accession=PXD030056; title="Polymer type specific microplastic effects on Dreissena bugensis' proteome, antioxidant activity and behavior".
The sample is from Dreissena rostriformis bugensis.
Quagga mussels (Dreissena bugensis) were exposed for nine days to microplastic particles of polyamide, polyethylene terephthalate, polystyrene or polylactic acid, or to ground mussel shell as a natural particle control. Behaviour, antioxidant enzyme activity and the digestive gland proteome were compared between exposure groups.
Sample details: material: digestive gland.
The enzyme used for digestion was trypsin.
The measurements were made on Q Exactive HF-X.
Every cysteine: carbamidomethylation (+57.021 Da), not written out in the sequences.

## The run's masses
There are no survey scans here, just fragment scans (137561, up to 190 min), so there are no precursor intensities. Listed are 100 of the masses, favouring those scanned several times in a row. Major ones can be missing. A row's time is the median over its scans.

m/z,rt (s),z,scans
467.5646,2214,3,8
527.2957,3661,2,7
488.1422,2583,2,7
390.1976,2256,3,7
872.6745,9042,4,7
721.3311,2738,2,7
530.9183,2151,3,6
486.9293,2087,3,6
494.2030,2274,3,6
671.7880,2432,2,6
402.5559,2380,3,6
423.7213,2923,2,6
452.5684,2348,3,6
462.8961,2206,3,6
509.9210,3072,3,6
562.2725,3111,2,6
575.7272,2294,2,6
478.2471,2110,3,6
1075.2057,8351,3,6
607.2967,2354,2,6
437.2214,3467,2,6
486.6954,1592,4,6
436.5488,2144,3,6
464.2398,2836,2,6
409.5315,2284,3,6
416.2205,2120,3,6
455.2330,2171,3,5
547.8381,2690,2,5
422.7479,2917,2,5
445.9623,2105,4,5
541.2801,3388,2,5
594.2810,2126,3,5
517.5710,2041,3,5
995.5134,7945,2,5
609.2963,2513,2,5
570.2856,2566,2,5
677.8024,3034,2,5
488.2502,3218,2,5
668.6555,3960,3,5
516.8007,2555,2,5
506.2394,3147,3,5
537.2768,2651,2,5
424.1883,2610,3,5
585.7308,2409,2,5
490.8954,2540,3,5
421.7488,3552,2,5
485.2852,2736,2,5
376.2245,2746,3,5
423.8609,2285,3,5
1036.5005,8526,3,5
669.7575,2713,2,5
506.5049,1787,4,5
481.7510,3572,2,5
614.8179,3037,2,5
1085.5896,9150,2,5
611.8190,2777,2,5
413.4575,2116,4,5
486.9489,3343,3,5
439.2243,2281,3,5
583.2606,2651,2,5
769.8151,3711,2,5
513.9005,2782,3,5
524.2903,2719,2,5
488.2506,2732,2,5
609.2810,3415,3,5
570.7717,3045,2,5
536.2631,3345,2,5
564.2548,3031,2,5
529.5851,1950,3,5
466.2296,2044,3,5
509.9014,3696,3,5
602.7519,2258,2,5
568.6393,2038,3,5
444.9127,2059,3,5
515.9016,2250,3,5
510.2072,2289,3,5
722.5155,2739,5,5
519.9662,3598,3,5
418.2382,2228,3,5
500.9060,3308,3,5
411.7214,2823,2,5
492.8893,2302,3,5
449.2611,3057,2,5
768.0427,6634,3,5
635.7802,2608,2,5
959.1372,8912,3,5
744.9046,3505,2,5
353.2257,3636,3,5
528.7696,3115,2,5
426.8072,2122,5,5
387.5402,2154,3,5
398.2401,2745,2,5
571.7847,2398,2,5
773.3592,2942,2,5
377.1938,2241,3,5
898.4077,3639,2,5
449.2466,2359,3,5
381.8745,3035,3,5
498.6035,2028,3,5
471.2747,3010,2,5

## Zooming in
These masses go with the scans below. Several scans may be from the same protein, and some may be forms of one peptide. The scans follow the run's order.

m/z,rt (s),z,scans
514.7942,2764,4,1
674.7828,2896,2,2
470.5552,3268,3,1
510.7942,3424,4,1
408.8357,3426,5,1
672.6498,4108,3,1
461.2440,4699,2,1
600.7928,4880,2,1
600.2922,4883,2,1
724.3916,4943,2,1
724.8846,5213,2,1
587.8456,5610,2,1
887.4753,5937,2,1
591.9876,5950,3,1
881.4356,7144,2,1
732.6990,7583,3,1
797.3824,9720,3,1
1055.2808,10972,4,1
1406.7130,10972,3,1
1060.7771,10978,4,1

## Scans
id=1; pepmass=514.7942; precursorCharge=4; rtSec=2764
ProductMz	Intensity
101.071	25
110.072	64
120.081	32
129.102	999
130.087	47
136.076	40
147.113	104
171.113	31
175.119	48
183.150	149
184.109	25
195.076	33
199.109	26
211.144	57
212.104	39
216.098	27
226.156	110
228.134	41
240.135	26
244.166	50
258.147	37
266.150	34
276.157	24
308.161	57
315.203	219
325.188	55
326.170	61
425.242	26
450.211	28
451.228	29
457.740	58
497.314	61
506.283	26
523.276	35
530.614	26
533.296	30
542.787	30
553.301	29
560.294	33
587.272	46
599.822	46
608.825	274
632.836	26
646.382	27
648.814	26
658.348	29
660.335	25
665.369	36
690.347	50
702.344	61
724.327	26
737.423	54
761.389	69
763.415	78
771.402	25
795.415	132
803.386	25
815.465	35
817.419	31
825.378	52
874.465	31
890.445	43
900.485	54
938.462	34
Peptide: IKPKPIDVQVITHHM(+15.99)QR
Reliability: high, 90%
Peaks accounted for: 795.42 [y13^2] | 763.42 [y13-CH4SO^2] | 110.07 [imm(H)] | 825.38 [y6] | 690.35 [y11^2] | 175.12 [y1] | 587.27 [y4] | 523.28 [y4-CH4SO] | 938.46 [y7] | 874.47 [y7-CH4SO] | 658.35 [y11-CH4SO^2] | 450.21 [y3] | 530.61 [y13^3] | 724.33 [y5] | 632.84 [y10^2] | 101.07 [imm(Q)] | 660.34 [y5-CH4SO]

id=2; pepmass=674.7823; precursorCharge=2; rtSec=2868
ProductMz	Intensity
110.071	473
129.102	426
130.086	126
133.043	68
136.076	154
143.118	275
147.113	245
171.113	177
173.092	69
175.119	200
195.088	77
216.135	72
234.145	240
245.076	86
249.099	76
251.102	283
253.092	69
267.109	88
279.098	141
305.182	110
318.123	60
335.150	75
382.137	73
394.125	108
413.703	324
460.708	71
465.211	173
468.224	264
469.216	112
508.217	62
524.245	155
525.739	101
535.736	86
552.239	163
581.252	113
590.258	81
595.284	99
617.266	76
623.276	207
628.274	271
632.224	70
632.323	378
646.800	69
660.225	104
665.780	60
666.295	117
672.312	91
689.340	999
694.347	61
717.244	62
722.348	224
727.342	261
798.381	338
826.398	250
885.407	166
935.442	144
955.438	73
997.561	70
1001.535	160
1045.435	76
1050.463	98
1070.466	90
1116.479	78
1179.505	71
Peptide: DYDEHGPSICR
Reliability: very high, 99%
Peaks accounted for: 689.34 [y6] | 110.07 [imm(H)] | 632.32 [y5] | 413.70 [y7^2] | 251.10 [a2] | 826.40 [y7] | 175.12 [y1] | 136.08 [imm(Y)] | 279.10 [b2] | 469.22 [y8-H2O^2] | 394.13 [b3] | 660.23 [b5] | 672.31 [y6-NH3] | 1070.47 [y9] | 267.11 [internal EH] | 245.08 [internal DE] | 535.74 [y9^2] | 195.09 [internal HG] | 249.10 [internal EH-H2O] | 617.27 [y10^2] | 335.15 [y2] | 382.14 [internal DEH] | 955.44 [y8] | 133.04 [imm(C(cam))] | 717.24 [b6] | 665.78 [precursor-H2O^2] | 318.12 [y2-NH3]

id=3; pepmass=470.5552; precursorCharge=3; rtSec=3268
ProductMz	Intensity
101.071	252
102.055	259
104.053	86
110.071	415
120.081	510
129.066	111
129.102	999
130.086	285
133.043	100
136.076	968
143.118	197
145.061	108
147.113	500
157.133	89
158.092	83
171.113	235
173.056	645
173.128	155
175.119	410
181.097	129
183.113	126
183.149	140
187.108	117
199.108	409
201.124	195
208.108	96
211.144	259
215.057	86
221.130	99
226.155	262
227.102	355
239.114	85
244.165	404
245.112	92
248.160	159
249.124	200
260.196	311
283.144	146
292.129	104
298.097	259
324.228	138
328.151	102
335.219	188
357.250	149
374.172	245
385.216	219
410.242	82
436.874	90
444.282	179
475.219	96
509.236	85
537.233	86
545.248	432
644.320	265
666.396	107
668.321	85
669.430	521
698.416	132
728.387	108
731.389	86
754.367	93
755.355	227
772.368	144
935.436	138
Peptide: TPEFYQVCHTK
Reliability: very high, 99%
Peaks accounted for: 129.10 [y1-H2O] | 136.08 [imm(Y)] | 120.08 [imm(F)] | 147.11 [y1] | 545.25 [y4] | 110.07 [imm(H)] | 199.11 [b2] | 130.09 [y1-NH3] | 644.32 [y5] | 102.06 [imm(E)] | 101.07 [imm(Q)] | 374.17 [internal PEF] | 171.11 [a2] | 755.36 [y6-NH3] | 385.22 [y3] | 248.16 [y2] | 772.37 [y6] | 935.44 [y7] | 181.10 [b2-H2O] | 328.15 [b3] | 133.04 [imm(C(cam))] | 475.22 [b4] | 754.37 [y6-H2O] | 436.87 [y10^3] | 537.23 [internal PEFY]

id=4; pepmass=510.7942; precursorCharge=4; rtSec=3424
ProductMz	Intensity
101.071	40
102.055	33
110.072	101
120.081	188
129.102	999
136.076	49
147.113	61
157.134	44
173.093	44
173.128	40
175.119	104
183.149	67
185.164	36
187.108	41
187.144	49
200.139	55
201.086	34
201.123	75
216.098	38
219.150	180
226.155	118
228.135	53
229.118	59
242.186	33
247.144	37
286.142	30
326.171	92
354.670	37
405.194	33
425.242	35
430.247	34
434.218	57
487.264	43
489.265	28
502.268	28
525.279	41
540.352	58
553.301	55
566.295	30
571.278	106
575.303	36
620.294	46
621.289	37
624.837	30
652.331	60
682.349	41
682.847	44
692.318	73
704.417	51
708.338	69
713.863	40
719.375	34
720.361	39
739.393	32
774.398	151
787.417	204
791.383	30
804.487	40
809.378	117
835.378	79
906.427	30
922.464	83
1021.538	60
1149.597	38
Compared with scan 1, the neutral mass is about 16.00 Da lighter. Recurring here: that scan's y1. Moved by the same mass: scan 1's y3 to 434.22, y4 to 571.28, y5 to 708.34, y6 to 809.38, y7 to 922.46.
Peptide: IKPKPIDVQVITHHMQR
Reliability: very high, 99%
Peaks accounted for: 787.42 [y13^2] | 809.38 [y6] | 571.28 [y4] | 175.12 [y1] | 110.07 [imm(H)] | 326.17 [internal PID] | 922.46 [y7] | 708.34 [y5] | 1021.54 [y8] | 434.22 [y3] | 553.30 [internal PIDVQ] | 682.85 [y11^2 isotope] | 682.35 [y11^2] | 525.28 [y13^3] | 101.07 [imm(Q)] | 1149.60 [y9] | 354.67 [y5^2] | 575.30 [y9^2] | 425.24 [internal PIDV] | 405.19 [y6^2] | 242.19 [b2] | 286.14 [y4^2] | 791.38 [y6-H2O] | 566.30 [y9-H2O^2] | 624.84 [y10^2] | 502.27 [y8-H2O^2]

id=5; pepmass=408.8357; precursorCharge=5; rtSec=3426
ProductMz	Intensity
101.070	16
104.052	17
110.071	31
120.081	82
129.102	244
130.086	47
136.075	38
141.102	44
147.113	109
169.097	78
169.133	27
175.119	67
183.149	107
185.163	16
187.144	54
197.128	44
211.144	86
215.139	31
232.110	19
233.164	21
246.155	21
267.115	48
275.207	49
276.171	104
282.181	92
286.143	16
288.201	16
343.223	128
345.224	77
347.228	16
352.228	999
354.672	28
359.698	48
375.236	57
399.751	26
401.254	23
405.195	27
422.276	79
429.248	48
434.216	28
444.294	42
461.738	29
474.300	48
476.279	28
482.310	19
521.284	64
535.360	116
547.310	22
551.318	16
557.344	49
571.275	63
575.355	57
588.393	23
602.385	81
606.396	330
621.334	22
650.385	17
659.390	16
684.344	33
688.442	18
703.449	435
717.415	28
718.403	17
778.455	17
Same neutral mass as scan 4, at another charge and at about the same time. The peaks in common include scan 4's y1, y3, y4, y4^2, y5^2 and y6^2.
Peptide: IKPKPIDVQVITHHMQR
Reliability: high, 90%
Peaks accounted for: 175.12 [y1] | 571.28 [y4] | 110.07 [imm(H)] | 461.74 [y7^2] | 434.22 [y3] | 354.67 [y5^2] | 405.20 [y6^2] | 104.05 [imm(M)] | 101.07 [imm(Q)] | 286.14 [y4^2]

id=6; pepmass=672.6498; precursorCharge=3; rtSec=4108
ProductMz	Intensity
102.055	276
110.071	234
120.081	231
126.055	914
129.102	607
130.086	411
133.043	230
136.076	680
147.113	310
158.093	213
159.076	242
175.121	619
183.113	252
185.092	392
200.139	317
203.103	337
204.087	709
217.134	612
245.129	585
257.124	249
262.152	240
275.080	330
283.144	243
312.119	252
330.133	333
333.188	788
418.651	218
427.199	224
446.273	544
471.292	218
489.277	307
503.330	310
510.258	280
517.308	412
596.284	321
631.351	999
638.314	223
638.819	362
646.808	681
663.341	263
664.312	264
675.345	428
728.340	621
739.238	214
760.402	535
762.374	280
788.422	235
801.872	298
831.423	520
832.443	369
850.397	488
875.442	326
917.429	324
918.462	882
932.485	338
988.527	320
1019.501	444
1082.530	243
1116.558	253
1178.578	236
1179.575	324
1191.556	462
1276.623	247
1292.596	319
Peptide: TTNPFYTGDSGQEDKLSR
Reliability: very high, 99%
Peaks accounted for: 646.81 [y12^2] | 136.08 [imm(Y)] | 728.34 [y13^2] | 175.12 [y1] | 245.13 [y2-NH3] | 850.40 [y15^2] | 1191.56 [y11] | 1019.50 [y9] | 185.09 [b2-H2O] | 932.49 [y8] | 203.10 [b2] | 875.44 [y7] | 596.28 [y11^2] | 1292.60 [y12] | 503.33 [y4] | 801.87 [y14^2] | 510.26 [y9^2] | 102.06 [imm(E)] | 262.15 [y2] | 120.08 [imm(F)] | 158.09 [y1-NH3]

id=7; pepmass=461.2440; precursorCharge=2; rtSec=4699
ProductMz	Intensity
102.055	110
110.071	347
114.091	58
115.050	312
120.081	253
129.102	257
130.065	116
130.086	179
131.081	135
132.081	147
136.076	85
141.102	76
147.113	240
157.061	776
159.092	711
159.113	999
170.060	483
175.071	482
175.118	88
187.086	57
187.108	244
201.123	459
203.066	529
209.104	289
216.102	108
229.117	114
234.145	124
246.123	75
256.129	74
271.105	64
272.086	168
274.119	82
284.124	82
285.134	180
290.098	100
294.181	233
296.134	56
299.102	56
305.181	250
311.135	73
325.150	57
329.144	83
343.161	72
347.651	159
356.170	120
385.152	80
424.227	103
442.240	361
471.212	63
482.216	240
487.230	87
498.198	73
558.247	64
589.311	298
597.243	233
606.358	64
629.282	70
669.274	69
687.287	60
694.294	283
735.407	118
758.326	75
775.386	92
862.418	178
Peptide: WEQAIFK
Reliability: moderate, 70%
Peaks accounted for: 159.09 [imm(W)] | 129.10 [y1-H2O] | 120.08 [imm(F)] | 147.11 [y1] | 294.18 [y2] | 130.09 [y1-NH3] | 735.41 [y6] | 102.06 [imm(E)] | 775.39 [b6] | 498.20 [b4-NH3] | 606.36 [y5]

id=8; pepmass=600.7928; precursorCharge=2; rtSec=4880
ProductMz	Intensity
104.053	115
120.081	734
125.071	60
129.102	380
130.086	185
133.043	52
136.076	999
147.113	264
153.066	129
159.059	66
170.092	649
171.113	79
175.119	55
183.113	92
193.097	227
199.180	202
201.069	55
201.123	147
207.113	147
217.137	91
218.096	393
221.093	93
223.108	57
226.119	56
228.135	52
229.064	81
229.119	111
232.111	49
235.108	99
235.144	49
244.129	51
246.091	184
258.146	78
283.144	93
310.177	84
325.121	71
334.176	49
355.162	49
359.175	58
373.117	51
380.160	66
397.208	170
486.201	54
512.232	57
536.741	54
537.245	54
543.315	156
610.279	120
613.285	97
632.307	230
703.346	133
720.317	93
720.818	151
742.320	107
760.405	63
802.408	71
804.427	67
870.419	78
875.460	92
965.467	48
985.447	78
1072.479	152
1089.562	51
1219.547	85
Peptide: FSYVCPDIAK via the M+1 peak
Reliability: very high, 99%
Peaks accounted for: 136.08 [imm(Y)] | 120.08 [imm(F)] | 129.10 [y1-H2O] | 147.11 [y1] | 130.09 [y1-NH3] | 397.21 [internal PDIA] | 543.32 [y5] | 201.12 [y2-NH3] | 207.11 [a2] | 703.35 [y6] | 235.11 [b2] | 802.41 [y7] | 380.16 [b3-H2O] | 486.20 [internal CPDI] | 133.04 [imm(C(cam))] | 373.12 [internal CPD] | 965.47 [y8]

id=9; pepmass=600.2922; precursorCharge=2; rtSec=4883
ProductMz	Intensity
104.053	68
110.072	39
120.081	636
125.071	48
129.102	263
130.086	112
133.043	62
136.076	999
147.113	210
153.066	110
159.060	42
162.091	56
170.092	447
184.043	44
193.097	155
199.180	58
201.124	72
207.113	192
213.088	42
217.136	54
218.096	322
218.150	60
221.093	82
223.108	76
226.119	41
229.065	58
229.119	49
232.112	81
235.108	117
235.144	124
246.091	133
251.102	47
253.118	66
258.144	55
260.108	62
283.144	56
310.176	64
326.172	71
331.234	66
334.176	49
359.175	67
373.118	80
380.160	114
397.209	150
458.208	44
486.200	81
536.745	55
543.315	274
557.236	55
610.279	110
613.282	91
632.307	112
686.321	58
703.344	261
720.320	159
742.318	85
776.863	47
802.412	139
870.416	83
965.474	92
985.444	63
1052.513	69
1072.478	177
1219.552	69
Peptide: FSYVCPDIAK
Reliability: very high, 99%
Peaks accounted for: 136.08 [imm(Y)] | 120.08 [imm(F)] | 543.32 [y5] | 129.10 [y1-H2O] | 703.34 [y6] | 147.11 [y1] | 207.11 [a2] | 802.41 [y7] | 235.11 [b2] | 380.16 [b3-H2O] | 130.09 [y1-NH3] | 965.47 [y8] | 232.11 [internal VC-CO] | 486.20 [internal CPDI] | 373.12 [internal CPD] | 223.11 [internal SY-CO] | 201.12 [y2-NH3] | 326.17 [internal PDI] | 1052.51 [y9] | 331.23 [y3] | 260.11 [internal VC] | 133.04 [imm(C(cam))] | 218.15 [y2] | 686.32 [y6-NH3] | 229.12 [internal DI] | 251.10 [internal SY] | 213.09 [internal PD]
Another precursor seems to contribute: NMIGYFSDKETDSYK/3 at m/z 599.94, with 246.09 [b2] | 310.18 [y2] | 359.18 [b3] | 397.21 [y3] | 613.28 [y5] | 870.42 [y7] | 985.44 [y8] | 1072.48 [y9] | 1219.55 [y10]

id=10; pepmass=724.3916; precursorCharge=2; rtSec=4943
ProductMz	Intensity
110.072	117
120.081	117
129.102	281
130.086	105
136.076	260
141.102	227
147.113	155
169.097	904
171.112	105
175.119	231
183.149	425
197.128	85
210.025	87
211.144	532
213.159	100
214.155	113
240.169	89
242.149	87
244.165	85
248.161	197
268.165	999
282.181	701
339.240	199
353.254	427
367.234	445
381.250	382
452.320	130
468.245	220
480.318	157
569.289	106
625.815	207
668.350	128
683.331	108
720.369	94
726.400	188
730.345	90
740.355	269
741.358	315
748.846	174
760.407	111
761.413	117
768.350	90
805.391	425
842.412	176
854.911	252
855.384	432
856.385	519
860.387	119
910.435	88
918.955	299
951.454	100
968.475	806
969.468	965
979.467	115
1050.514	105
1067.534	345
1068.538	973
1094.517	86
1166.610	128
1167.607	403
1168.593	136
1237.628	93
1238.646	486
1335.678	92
Peptide: LPAVVIDNGTGYTK
Reliability: very high, 99%
Peaks accounted for: 268.17 [internal PAV] | 968.48 [y9] | 282.18 [b3] | 211.14 [b2] | 367.23 [internal PAVV] | 855.38 [y8] | 353.25 [a4] | 183.15 [a2] | 381.25 [b4] | 1067.53 [y10] | 129.10 [y1-H2O] | 740.36 [y7] | 136.08 [imm(Y)] | 468.25 [y4] | 248.16 [y2] | 480.32 [b5] | 147.11 [y1] | 452.32 [a5] | 1166.61 [y11] | 569.29 [y5] | 130.09 [y1-NH3] | 1050.51 [y10-NH3] | 1237.63 [y12]

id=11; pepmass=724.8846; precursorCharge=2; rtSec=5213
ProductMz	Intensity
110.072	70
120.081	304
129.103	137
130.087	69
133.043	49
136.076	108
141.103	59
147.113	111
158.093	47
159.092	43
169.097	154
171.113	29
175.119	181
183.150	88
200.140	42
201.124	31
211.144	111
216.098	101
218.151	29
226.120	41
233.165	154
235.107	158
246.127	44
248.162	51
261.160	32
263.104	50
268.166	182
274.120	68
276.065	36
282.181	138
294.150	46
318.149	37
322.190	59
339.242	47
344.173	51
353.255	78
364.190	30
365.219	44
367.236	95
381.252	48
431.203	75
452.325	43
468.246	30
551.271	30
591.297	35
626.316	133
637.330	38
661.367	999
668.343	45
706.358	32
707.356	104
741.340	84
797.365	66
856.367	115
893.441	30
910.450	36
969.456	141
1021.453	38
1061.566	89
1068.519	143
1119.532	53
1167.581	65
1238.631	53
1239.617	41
Against scan 10, this peptide measures about 0.99 Da heavier. Recurring here: that scan's b2, b3, b4, y1, y2 and y4. Moved by the same mass: scan 10's y7 to 741.34, y8 to 856.37, y9 to 969.46, y10 to 1068.52, y11 to 1167.58.
Peptide: LPAVVIDN(+0.98)GTGYTK
Reliability: very high, 99%
Peaks accounted for: 268.17 [internal PAV] | 1068.52 [y10] | 969.46 [y9] | 282.18 [b3] | 129.10 [y1-H2O] | 626.32 [y6] | 856.37 [y8] | 211.14 [b2] | 147.11 [y1] | 136.08 [imm(Y)] | 216.10 [internal GTG] | 367.24 [internal PAVV] | 183.15 [a2] | 741.34 [y7] | 353.26 [a4] | 130.09 [y1-NH3] | 1167.58 [y11] | 1238.63 [y12] | 248.16 [y2] | 381.25 [b4] | 668.34 [y13^2] | 468.25 [y4]

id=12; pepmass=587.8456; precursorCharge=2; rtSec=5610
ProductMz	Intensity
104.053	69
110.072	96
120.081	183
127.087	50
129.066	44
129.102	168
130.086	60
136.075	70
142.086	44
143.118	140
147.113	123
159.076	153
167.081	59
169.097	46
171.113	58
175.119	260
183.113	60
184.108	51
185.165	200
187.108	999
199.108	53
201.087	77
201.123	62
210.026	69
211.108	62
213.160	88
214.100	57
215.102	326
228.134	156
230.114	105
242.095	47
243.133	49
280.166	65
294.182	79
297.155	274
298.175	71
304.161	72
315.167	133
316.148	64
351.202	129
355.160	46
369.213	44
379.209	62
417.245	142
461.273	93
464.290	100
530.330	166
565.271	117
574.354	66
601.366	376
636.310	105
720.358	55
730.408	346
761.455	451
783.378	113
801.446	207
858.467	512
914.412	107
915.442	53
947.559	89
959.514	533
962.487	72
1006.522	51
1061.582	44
Peptide: INSVPTVIGFK
Reliability: very high, 99%
Peaks accounted for: 761.46 [y7] | 297.16 [b3-H2O] | 120.08 [imm(F)] | 129.10 [y1-H2O] | 228.13 [b2] | 315.17 [b3] | 351.20 [y3] | 147.11 [y1] | 464.29 [y4] | 947.56 [y9] | 294.18 [y2] | 298.18 [internal VPT] | 280.17 [internal VPT-H2O] | 211.11 [b2-NH3] | 130.09 [y1-NH3]
Another precursor seems to contribute: DVTGAEALLER/2 at m/z 587.31, with 175.12 [y1] | 215.10 [b2] | 304.16 [y2] | 316.15 [b3] | 417.25 [y3] | 530.33 [y4] | 601.37 [y5] | 730.41 [y6] | 801.45 [y7] | 858.47 [y8] | 959.51 [y9]

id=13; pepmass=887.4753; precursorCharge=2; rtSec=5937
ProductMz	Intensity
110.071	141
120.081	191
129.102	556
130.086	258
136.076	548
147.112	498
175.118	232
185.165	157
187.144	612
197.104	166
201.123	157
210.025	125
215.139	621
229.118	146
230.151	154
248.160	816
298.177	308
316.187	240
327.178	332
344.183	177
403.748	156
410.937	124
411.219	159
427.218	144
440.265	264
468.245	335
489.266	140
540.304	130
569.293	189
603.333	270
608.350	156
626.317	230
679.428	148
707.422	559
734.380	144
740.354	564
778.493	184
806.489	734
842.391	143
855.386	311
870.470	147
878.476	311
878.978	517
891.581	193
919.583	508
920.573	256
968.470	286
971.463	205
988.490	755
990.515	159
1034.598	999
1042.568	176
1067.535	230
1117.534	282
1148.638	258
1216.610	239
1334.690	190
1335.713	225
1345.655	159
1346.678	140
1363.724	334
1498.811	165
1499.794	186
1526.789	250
Compared with scan 10, the neutral mass is about 326.17 Da heavier. Recurring here: that scan's y1, y2, y4, y5, y7, y8, y9 and y10. Shifted by that mass: that scan's b3 to 608.35 (b6 here), b4 to 707.42 (b7 here), b5 to 806.49 (b8 here).
Peptide: (+42.01)-AGRLPAVVIDNGTGYTK
Reliability: very high, 99%
Peaks accounted for: 1034.60 [b10] | 248.16 [y2] | 806.49 [b8] | 740.35 [y7] | 707.42 [b7] | 129.10 [y1-H2O] | 136.08 [imm(Y)] | 878.98 [precursor-NH3^2] | 919.58 [b9] | 147.11 [y1] | 468.25 [y4] | 1363.72 [b14] | 327.18 [b3] | 855.39 [y8] | 878.48 [precursor-H2O^2] | 968.47 [y9] | 603.33 [b12^2] | 440.27 [b4] | 130.09 [y1-NH3] | 1148.64 [b11] | 1526.79 [b15] | 1067.54 [y10] | 626.32 [y6] | 891.58 [a9] | 1334.69 [y13] | 569.29 [y5] | 778.49 [a8] | 411.22 [y3] | 201.12 [internal ID-CO] | 608.35 [b6] | 403.75 [b8^2] | 230.15 [y2-H2O] | 679.43 [a7] | 229.12 [internal ID]

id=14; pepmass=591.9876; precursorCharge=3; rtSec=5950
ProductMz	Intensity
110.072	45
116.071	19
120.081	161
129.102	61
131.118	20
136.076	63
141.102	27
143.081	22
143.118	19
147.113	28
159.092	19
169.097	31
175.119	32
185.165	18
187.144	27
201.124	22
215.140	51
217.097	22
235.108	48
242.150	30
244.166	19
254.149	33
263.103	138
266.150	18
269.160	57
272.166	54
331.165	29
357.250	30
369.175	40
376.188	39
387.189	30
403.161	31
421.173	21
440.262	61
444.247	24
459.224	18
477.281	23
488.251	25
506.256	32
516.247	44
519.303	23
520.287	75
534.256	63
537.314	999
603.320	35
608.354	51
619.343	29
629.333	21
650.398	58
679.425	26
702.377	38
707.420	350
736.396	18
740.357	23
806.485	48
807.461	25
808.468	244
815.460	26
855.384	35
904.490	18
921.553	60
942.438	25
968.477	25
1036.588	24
The same neutral mass as scan 13, at another charge and at about the same time. Shared peaks include scan 13's b4, b6, b7, b8, y1, y7, y8 and y9.
Peptide: (+42.01)-AGRLPAVVIDNGTGYTK
Reliability: very high, 99%
Peaks accounted for: 537.31 [b5] | 707.42 [b7] | 520.29 [b5-NH3] | 136.08 [imm(Y)] | 440.26 [b4] | 129.10 [y1-H2O] | 269.16 [b5^2] | 608.35 [b6] | 806.49 [b8] | 855.38 [y8] | 169.10 [internal PA] | 147.11 [y1] | 141.10 [internal PA-CO] | 679.43 [a7] | 968.48 [y9] | 519.30 [b5-H2O] | 740.36 [y7] | 143.08 [a2] | 116.07 [y2-NH3^2]
Another precursor seems to contribute: FDLTGIPPAPR/2 at m/z 592.33, with 175.12 [y1] | 263.10 [b2] | 376.19 [b3] | 534.26 [b5] | 650.40 [y6] | 808.47 [y8] | 921.55 [y9]

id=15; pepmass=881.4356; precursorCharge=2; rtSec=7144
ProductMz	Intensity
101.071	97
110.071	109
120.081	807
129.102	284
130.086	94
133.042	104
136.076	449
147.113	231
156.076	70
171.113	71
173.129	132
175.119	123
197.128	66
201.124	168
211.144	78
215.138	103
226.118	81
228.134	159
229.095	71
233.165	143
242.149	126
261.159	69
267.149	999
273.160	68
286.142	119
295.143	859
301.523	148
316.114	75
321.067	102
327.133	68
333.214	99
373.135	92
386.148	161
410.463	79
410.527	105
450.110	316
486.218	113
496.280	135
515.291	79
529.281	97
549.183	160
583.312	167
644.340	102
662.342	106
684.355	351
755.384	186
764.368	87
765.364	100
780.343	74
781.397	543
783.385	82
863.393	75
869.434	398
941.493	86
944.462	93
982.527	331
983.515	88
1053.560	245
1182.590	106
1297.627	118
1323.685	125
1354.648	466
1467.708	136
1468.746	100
Peptide: FFIGDEALNATSYSVK
Reliability: very high, 99%
Peaks accounted for: 267.15 [a2] | 295.14 [b2] | 120.08 [imm(F)] | 1354.65 [y13] | 136.08 [imm(Y)] | 869.43 [y8] | 684.36 [y6] | 982.53 [y9] | 129.10 [y1-H2O] | 1053.56 [y10] | 147.11 [y1] | 755.38 [y7] | 583.31 [y5] | 228.13 [internal LN] | 233.17 [internal FI-CO] | 1467.71 [y14] | 496.28 [y4] | 1297.63 [y12] | 1182.59 [y11] | 333.21 [y3] | 130.09 [y1-NH3] | 373.14 [internal GDEA] | 316.11 [internal DEA] | 780.34 [b7] | 171.11 [internal IG] | 261.16 [internal FI]

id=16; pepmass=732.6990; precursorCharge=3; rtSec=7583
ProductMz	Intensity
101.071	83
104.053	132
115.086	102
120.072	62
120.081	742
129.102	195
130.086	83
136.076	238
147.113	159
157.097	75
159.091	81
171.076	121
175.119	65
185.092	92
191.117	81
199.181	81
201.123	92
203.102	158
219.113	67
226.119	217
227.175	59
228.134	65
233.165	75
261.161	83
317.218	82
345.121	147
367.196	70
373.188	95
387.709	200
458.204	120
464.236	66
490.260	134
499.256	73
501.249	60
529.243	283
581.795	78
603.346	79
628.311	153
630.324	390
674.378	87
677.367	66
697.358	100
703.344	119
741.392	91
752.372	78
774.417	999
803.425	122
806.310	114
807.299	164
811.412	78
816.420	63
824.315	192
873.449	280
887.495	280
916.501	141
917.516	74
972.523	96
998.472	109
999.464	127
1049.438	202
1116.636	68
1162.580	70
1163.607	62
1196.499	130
Peptide: MGYAGNTEPQFIIPSCIAVK
Reliability: high, 90%
Peaks accounted for: 774.42 [y7] | 120.08 [imm(F)] | 529.24 [internal PSCIA] | 887.50 [y8] | 136.08 [imm(Y)] | 226.12 [internal PQ] | 1049.44 [b10] | 387.71 [y7^2] | 129.10 [y1-H2O] | 824.32 [b8] | 807.30 [b8-NH3] | 147.11 [y1] | 628.31 [internal PSCIAV] | 345.12 [internal PSC] | 104.05 [imm(M)] | 1196.50 [b11] | 458.20 [internal IPSC] | 806.31 [b8-H2O] | 373.19 [internal PQF] | 185.09 [internal PS] | 101.07 [imm(Q)] | 261.16 [internal FI] | 130.09 [y1-NH3] | 317.22 [y3] | 199.18 [internal II-CO] | 233.17 [internal FI-CO] | 157.10 [internal PS-CO] | 677.37 [y6] | 227.18 [internal II]

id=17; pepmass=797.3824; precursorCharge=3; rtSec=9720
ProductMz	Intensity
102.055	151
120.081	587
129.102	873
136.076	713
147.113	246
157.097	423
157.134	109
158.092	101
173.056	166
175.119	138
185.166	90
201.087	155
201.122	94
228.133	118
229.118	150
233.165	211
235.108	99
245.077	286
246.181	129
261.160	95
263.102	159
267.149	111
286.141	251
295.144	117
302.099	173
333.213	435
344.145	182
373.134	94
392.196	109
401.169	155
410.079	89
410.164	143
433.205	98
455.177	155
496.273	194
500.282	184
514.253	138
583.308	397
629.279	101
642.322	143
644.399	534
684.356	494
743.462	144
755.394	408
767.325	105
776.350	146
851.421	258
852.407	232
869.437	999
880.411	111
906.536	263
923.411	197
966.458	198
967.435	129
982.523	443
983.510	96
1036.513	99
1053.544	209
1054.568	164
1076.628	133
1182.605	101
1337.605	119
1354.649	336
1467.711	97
Relative to scan 15, this peptide measures about 628.27 Da heavier. Shared peaks include scan 15's y5, y6, y7, y8, y9, y10, y11 and y13. Shifted by that mass: that scan's b2 to 923.41 (b8 here).
Peptide: GVEDLDFFIGDEALNATSYSVK
Reliability: very high, 99%
Peaks accounted for: 869.44 [y8] | 129.10 [a2] | 136.08 [imm(Y)] | 120.08 [imm(F)] | 684.36 [y6] | 982.52 [y9] | 333.21 [y3] | 157.10 [b2] | 755.39 [y7] | 583.31 [y5] | 1354.65 [y13] | 245.08 [internal ED] | 851.42 [y8-H2O] | 286.14 [b3] | 147.11 [y1] | 852.41 [y8-NH3] | 233.17 [internal FI-CO] | 1053.54 [y10] | 923.41 [b8] | 496.27 [y4] | 344.15 [internal VED] | 302.10 [internal GDE] | 173.06 [internal GD] | 263.10 [internal DF] | 201.09 [internal EA] | 401.17 [b4] | 102.06 [imm(E)] | 229.12 [internal VE] | 776.35 [b7] | 514.25 [b5] | 246.18 [y2] | 1337.61 [b12] | 228.13 [internal LN] | 295.14 [internal FF] | 267.15 [internal FF-CO] | 629.28 [b6] | 1182.61 [y11] | 235.11 [internal DF-CO] | 1036.51 [b9] | 433.21 [internal FIGD] | 261.16 [internal FI] | 373.13 [internal GDEA] | 201.12 [internal VE-CO]

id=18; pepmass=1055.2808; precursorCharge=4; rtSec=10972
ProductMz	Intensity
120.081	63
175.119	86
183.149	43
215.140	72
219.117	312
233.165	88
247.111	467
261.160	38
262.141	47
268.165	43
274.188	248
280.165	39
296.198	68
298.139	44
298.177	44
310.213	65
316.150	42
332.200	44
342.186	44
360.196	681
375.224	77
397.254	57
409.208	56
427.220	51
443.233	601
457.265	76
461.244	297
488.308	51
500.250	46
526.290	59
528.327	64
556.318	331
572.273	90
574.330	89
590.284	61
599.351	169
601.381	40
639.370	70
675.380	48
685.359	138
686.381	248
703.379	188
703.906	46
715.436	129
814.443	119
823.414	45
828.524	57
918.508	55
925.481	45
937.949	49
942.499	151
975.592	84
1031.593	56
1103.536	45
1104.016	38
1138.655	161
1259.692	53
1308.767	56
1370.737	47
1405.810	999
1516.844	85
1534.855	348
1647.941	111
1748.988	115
Peptide: FLGPEIFFHPEFSNPDFTTPISEVVDTVIQQSPIDVR
Reliability: high, 90%
Peaks accounted for: 274.19 [y2] | 686.38 [y6] | 599.35 [y5] | 942.50 [y8] | 814.44 [y7] | 233.17 [a2] | 175.12 [y1] | 120.08 [imm(F)] | 937.95 [b16^2] | 1370.74 [y12] | 925.48 [y8-NH3] | 261.16 [b2] | 1104.02 [b19-NH3^2]

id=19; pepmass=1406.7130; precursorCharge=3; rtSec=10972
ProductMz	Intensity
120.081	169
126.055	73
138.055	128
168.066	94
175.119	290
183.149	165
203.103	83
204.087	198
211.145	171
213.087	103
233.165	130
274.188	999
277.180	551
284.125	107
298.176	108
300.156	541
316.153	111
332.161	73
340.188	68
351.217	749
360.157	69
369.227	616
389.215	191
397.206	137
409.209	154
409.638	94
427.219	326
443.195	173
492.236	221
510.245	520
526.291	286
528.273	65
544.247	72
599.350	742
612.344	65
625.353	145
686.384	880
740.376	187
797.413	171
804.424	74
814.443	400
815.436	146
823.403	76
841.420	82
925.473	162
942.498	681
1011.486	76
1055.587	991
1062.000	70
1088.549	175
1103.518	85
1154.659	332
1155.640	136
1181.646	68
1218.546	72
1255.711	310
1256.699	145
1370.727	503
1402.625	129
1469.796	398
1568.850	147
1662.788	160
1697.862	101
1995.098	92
The same neutral mass as scan 18, at another charge and at about the same time. Shared peaks include scan 18's y1, y2, y5, y6, y7, y8 and y12.
Peptide: FLGPEIFFHPEFSNPDFTTPISEVVDTVIQQSPIDVR
Reliability: very high, 99%
Peaks accounted for: 274.19 [y2] | 1055.59 [y9] | 686.38 [y6] | 599.35 [y5] | 942.50 [y8] | 300.16 [internal TTP] | 1370.73 [y12] | 814.44 [y7] | 1469.80 [y13] | 1154.66 [y10] | 427.22 [internal PISE] | 1255.71 [y11] | 175.12 [y1] | 526.29 [internal PISEV] | 389.22 [y3] | 1088.55 [b9] | 797.41 [y7-NH3] | 211.15 [internal PI] | 120.08 [imm(F)] | 183.15 [internal PI-CO] | 925.47 [y8-NH3] | 1662.79 [b14] | 1568.85 [y14] | 625.35 [internal PISEVV] | 397.21 [internal LGPE] | 233.17 [a2] | 316.15 [internal SEV] | 298.18 [internal PIS] | 284.13 [internal GPE] | 213.09 [internal PD] | 1995.10 [y18] | 1103.52 [b19-H2O^2] | 203.10 [internal TT] | 1011.49 [b17^2] | 823.40 [b14-NH3^2] | 804.42 [b7] | 1062.00 [b18^2] | 360.16 [internal PDF] | 340.19 [internal PEI]

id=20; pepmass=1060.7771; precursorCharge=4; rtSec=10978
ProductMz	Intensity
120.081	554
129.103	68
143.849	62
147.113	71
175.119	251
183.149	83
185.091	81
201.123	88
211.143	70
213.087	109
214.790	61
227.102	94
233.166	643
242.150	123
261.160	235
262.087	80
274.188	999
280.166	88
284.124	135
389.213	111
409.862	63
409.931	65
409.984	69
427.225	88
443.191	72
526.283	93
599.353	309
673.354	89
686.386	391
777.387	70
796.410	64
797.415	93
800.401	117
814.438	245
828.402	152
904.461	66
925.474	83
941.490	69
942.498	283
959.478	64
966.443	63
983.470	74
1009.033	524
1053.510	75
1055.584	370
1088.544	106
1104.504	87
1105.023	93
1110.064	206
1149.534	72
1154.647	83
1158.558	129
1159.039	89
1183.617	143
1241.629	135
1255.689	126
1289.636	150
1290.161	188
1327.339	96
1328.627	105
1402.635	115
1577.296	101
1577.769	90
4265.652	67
Peptide: FLGPEIFFHPEFSNPDFTTPISEVVDTVIQQSPIDVR plus a sodium ion in place of a proton (+21.982 Da), site not determined
Reliability: low, 40%
Peaks accounted for: 274.19 [y2] | 233.17 [a2] | 120.08 [imm(F)] | 1009.03 [y18^2] | 686.39 [y6] | 1055.58 [y9] | 599.35 [y5] | 942.50 [y8] | 175.12 [y1] | 814.44 [y7] | 261.16 [b2] | 1110.06 [y20^2] | 1289.64 [y23^2] | 1183.62 [y21^2] | 284.12 [internal GPE] | 1255.69 [y11] | 242.15 [internal IQ] | 389.21 [y3] | 213.09 [internal PD] | 1088.54 [b9] | 1327.34 [y35^3] | 227.10 [internal PE] | 797.42 [y7-NH3] | 201.12 [internal IS] | 1154.65 [y10] | 183.15 [internal PI-CO] | 925.47 [y8-NH3] | 185.09 [internal SP] | 211.14 [internal PI]

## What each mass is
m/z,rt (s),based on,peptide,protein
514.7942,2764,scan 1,IKPKPIDVQVITHHM(+15.99)QR,Actin-related protein 3 (A0A9D4C722)
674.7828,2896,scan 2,DYDEHGPSICR,Actin-related protein 3 (A0A9D4C722)
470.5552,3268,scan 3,TPEFYQVCHTK,Actin-related protein 3 (A0A9D4C722)
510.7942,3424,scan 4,IKPKPIDVQVITHHMQR,Actin-related protein 3 (A0A9D4C722)
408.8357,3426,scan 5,IKPKPIDVQVITHHMQR,Actin-related protein 3 (A0A9D4C722)
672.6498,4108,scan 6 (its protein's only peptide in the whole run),TTNPFYTGDSGQEDKLSR,Uncharacterized protein (A0A9D4BP82) (rests on one peptide)
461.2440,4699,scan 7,WEQAIFK (uncertain),"Actin-related protein 3 (A0A9D4C722), if the peptide is right"
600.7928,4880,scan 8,FSYVCPDIAK via the M+1 peak,Actin-related protein 3 (A0A9D4C722)
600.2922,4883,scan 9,FSYVCPDIAK,Actin-related protein 3 (A0A9D4C722)
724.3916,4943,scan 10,LPAVVIDNGTGYTK,Actin-related protein 3 (A0A9D4C722)
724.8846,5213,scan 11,LPAVVIDN(+0.98)GTGYTK,Actin-related protein 3 (A0A9D4C722)
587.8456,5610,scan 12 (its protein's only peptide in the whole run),INSVPTVIGFK,Thioredoxin domain-containing protein (A0A9D4RLY2) (rests on one peptide)
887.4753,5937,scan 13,(+42.01)-AGRLPAVVIDNGTGYTK,Actin-related protein 3 (A0A9D4C722)
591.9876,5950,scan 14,(+42.01)-AGRLPAVVIDNGTGYTK,Actin-related protein 3 (A0A9D4C722)
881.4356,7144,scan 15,FFIGDEALNATSYSVK,Actin-related protein 3 (A0A9D4C722)
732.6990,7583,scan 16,MGYAGNTEPQFIIPSCIAVK,Actin-related protein 3 (A0A9D4C722)
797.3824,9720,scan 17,GVEDLDFFIGDEALNATSYSVK,Actin-related protein 3 (A0A9D4C722)
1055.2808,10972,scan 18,FLGPEIFFHPEFSNPDFTTPISEVVDTVIQQSPIDVR,Actin-related protein 3 (A0A9D4C722)
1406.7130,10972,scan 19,FLGPEIFFHPEFSNPDFTTPISEVVDTVIQQSPIDVR,Actin-related protein 3 (A0A9D4C722)
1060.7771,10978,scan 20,"FLGPEIFFHPEFSNPDFTTPISEVVDTVIQQSPIDVR, carrying a sodium ion in place of a proton (+21.982 Da) at an undetermined site (only a guess)","Actin-related protein 3 (A0A9D4C722), if the peptide is right"

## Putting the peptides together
- Scans 1, 2, 3, 4, 5, 8, 9, 10, 11, 13, 14, 15, 16, 17, 18 and 19: 10 peptides of Actin-related protein 3 (DPMN_061012, A0A9D4C722, Dreissena polymorpha). These scans cover residues 2-38, 54-75, 231-240, 276-312, 358-374, 387-397 and 399-409 of its 418 residues. Scans 7 and 20 may belong here too.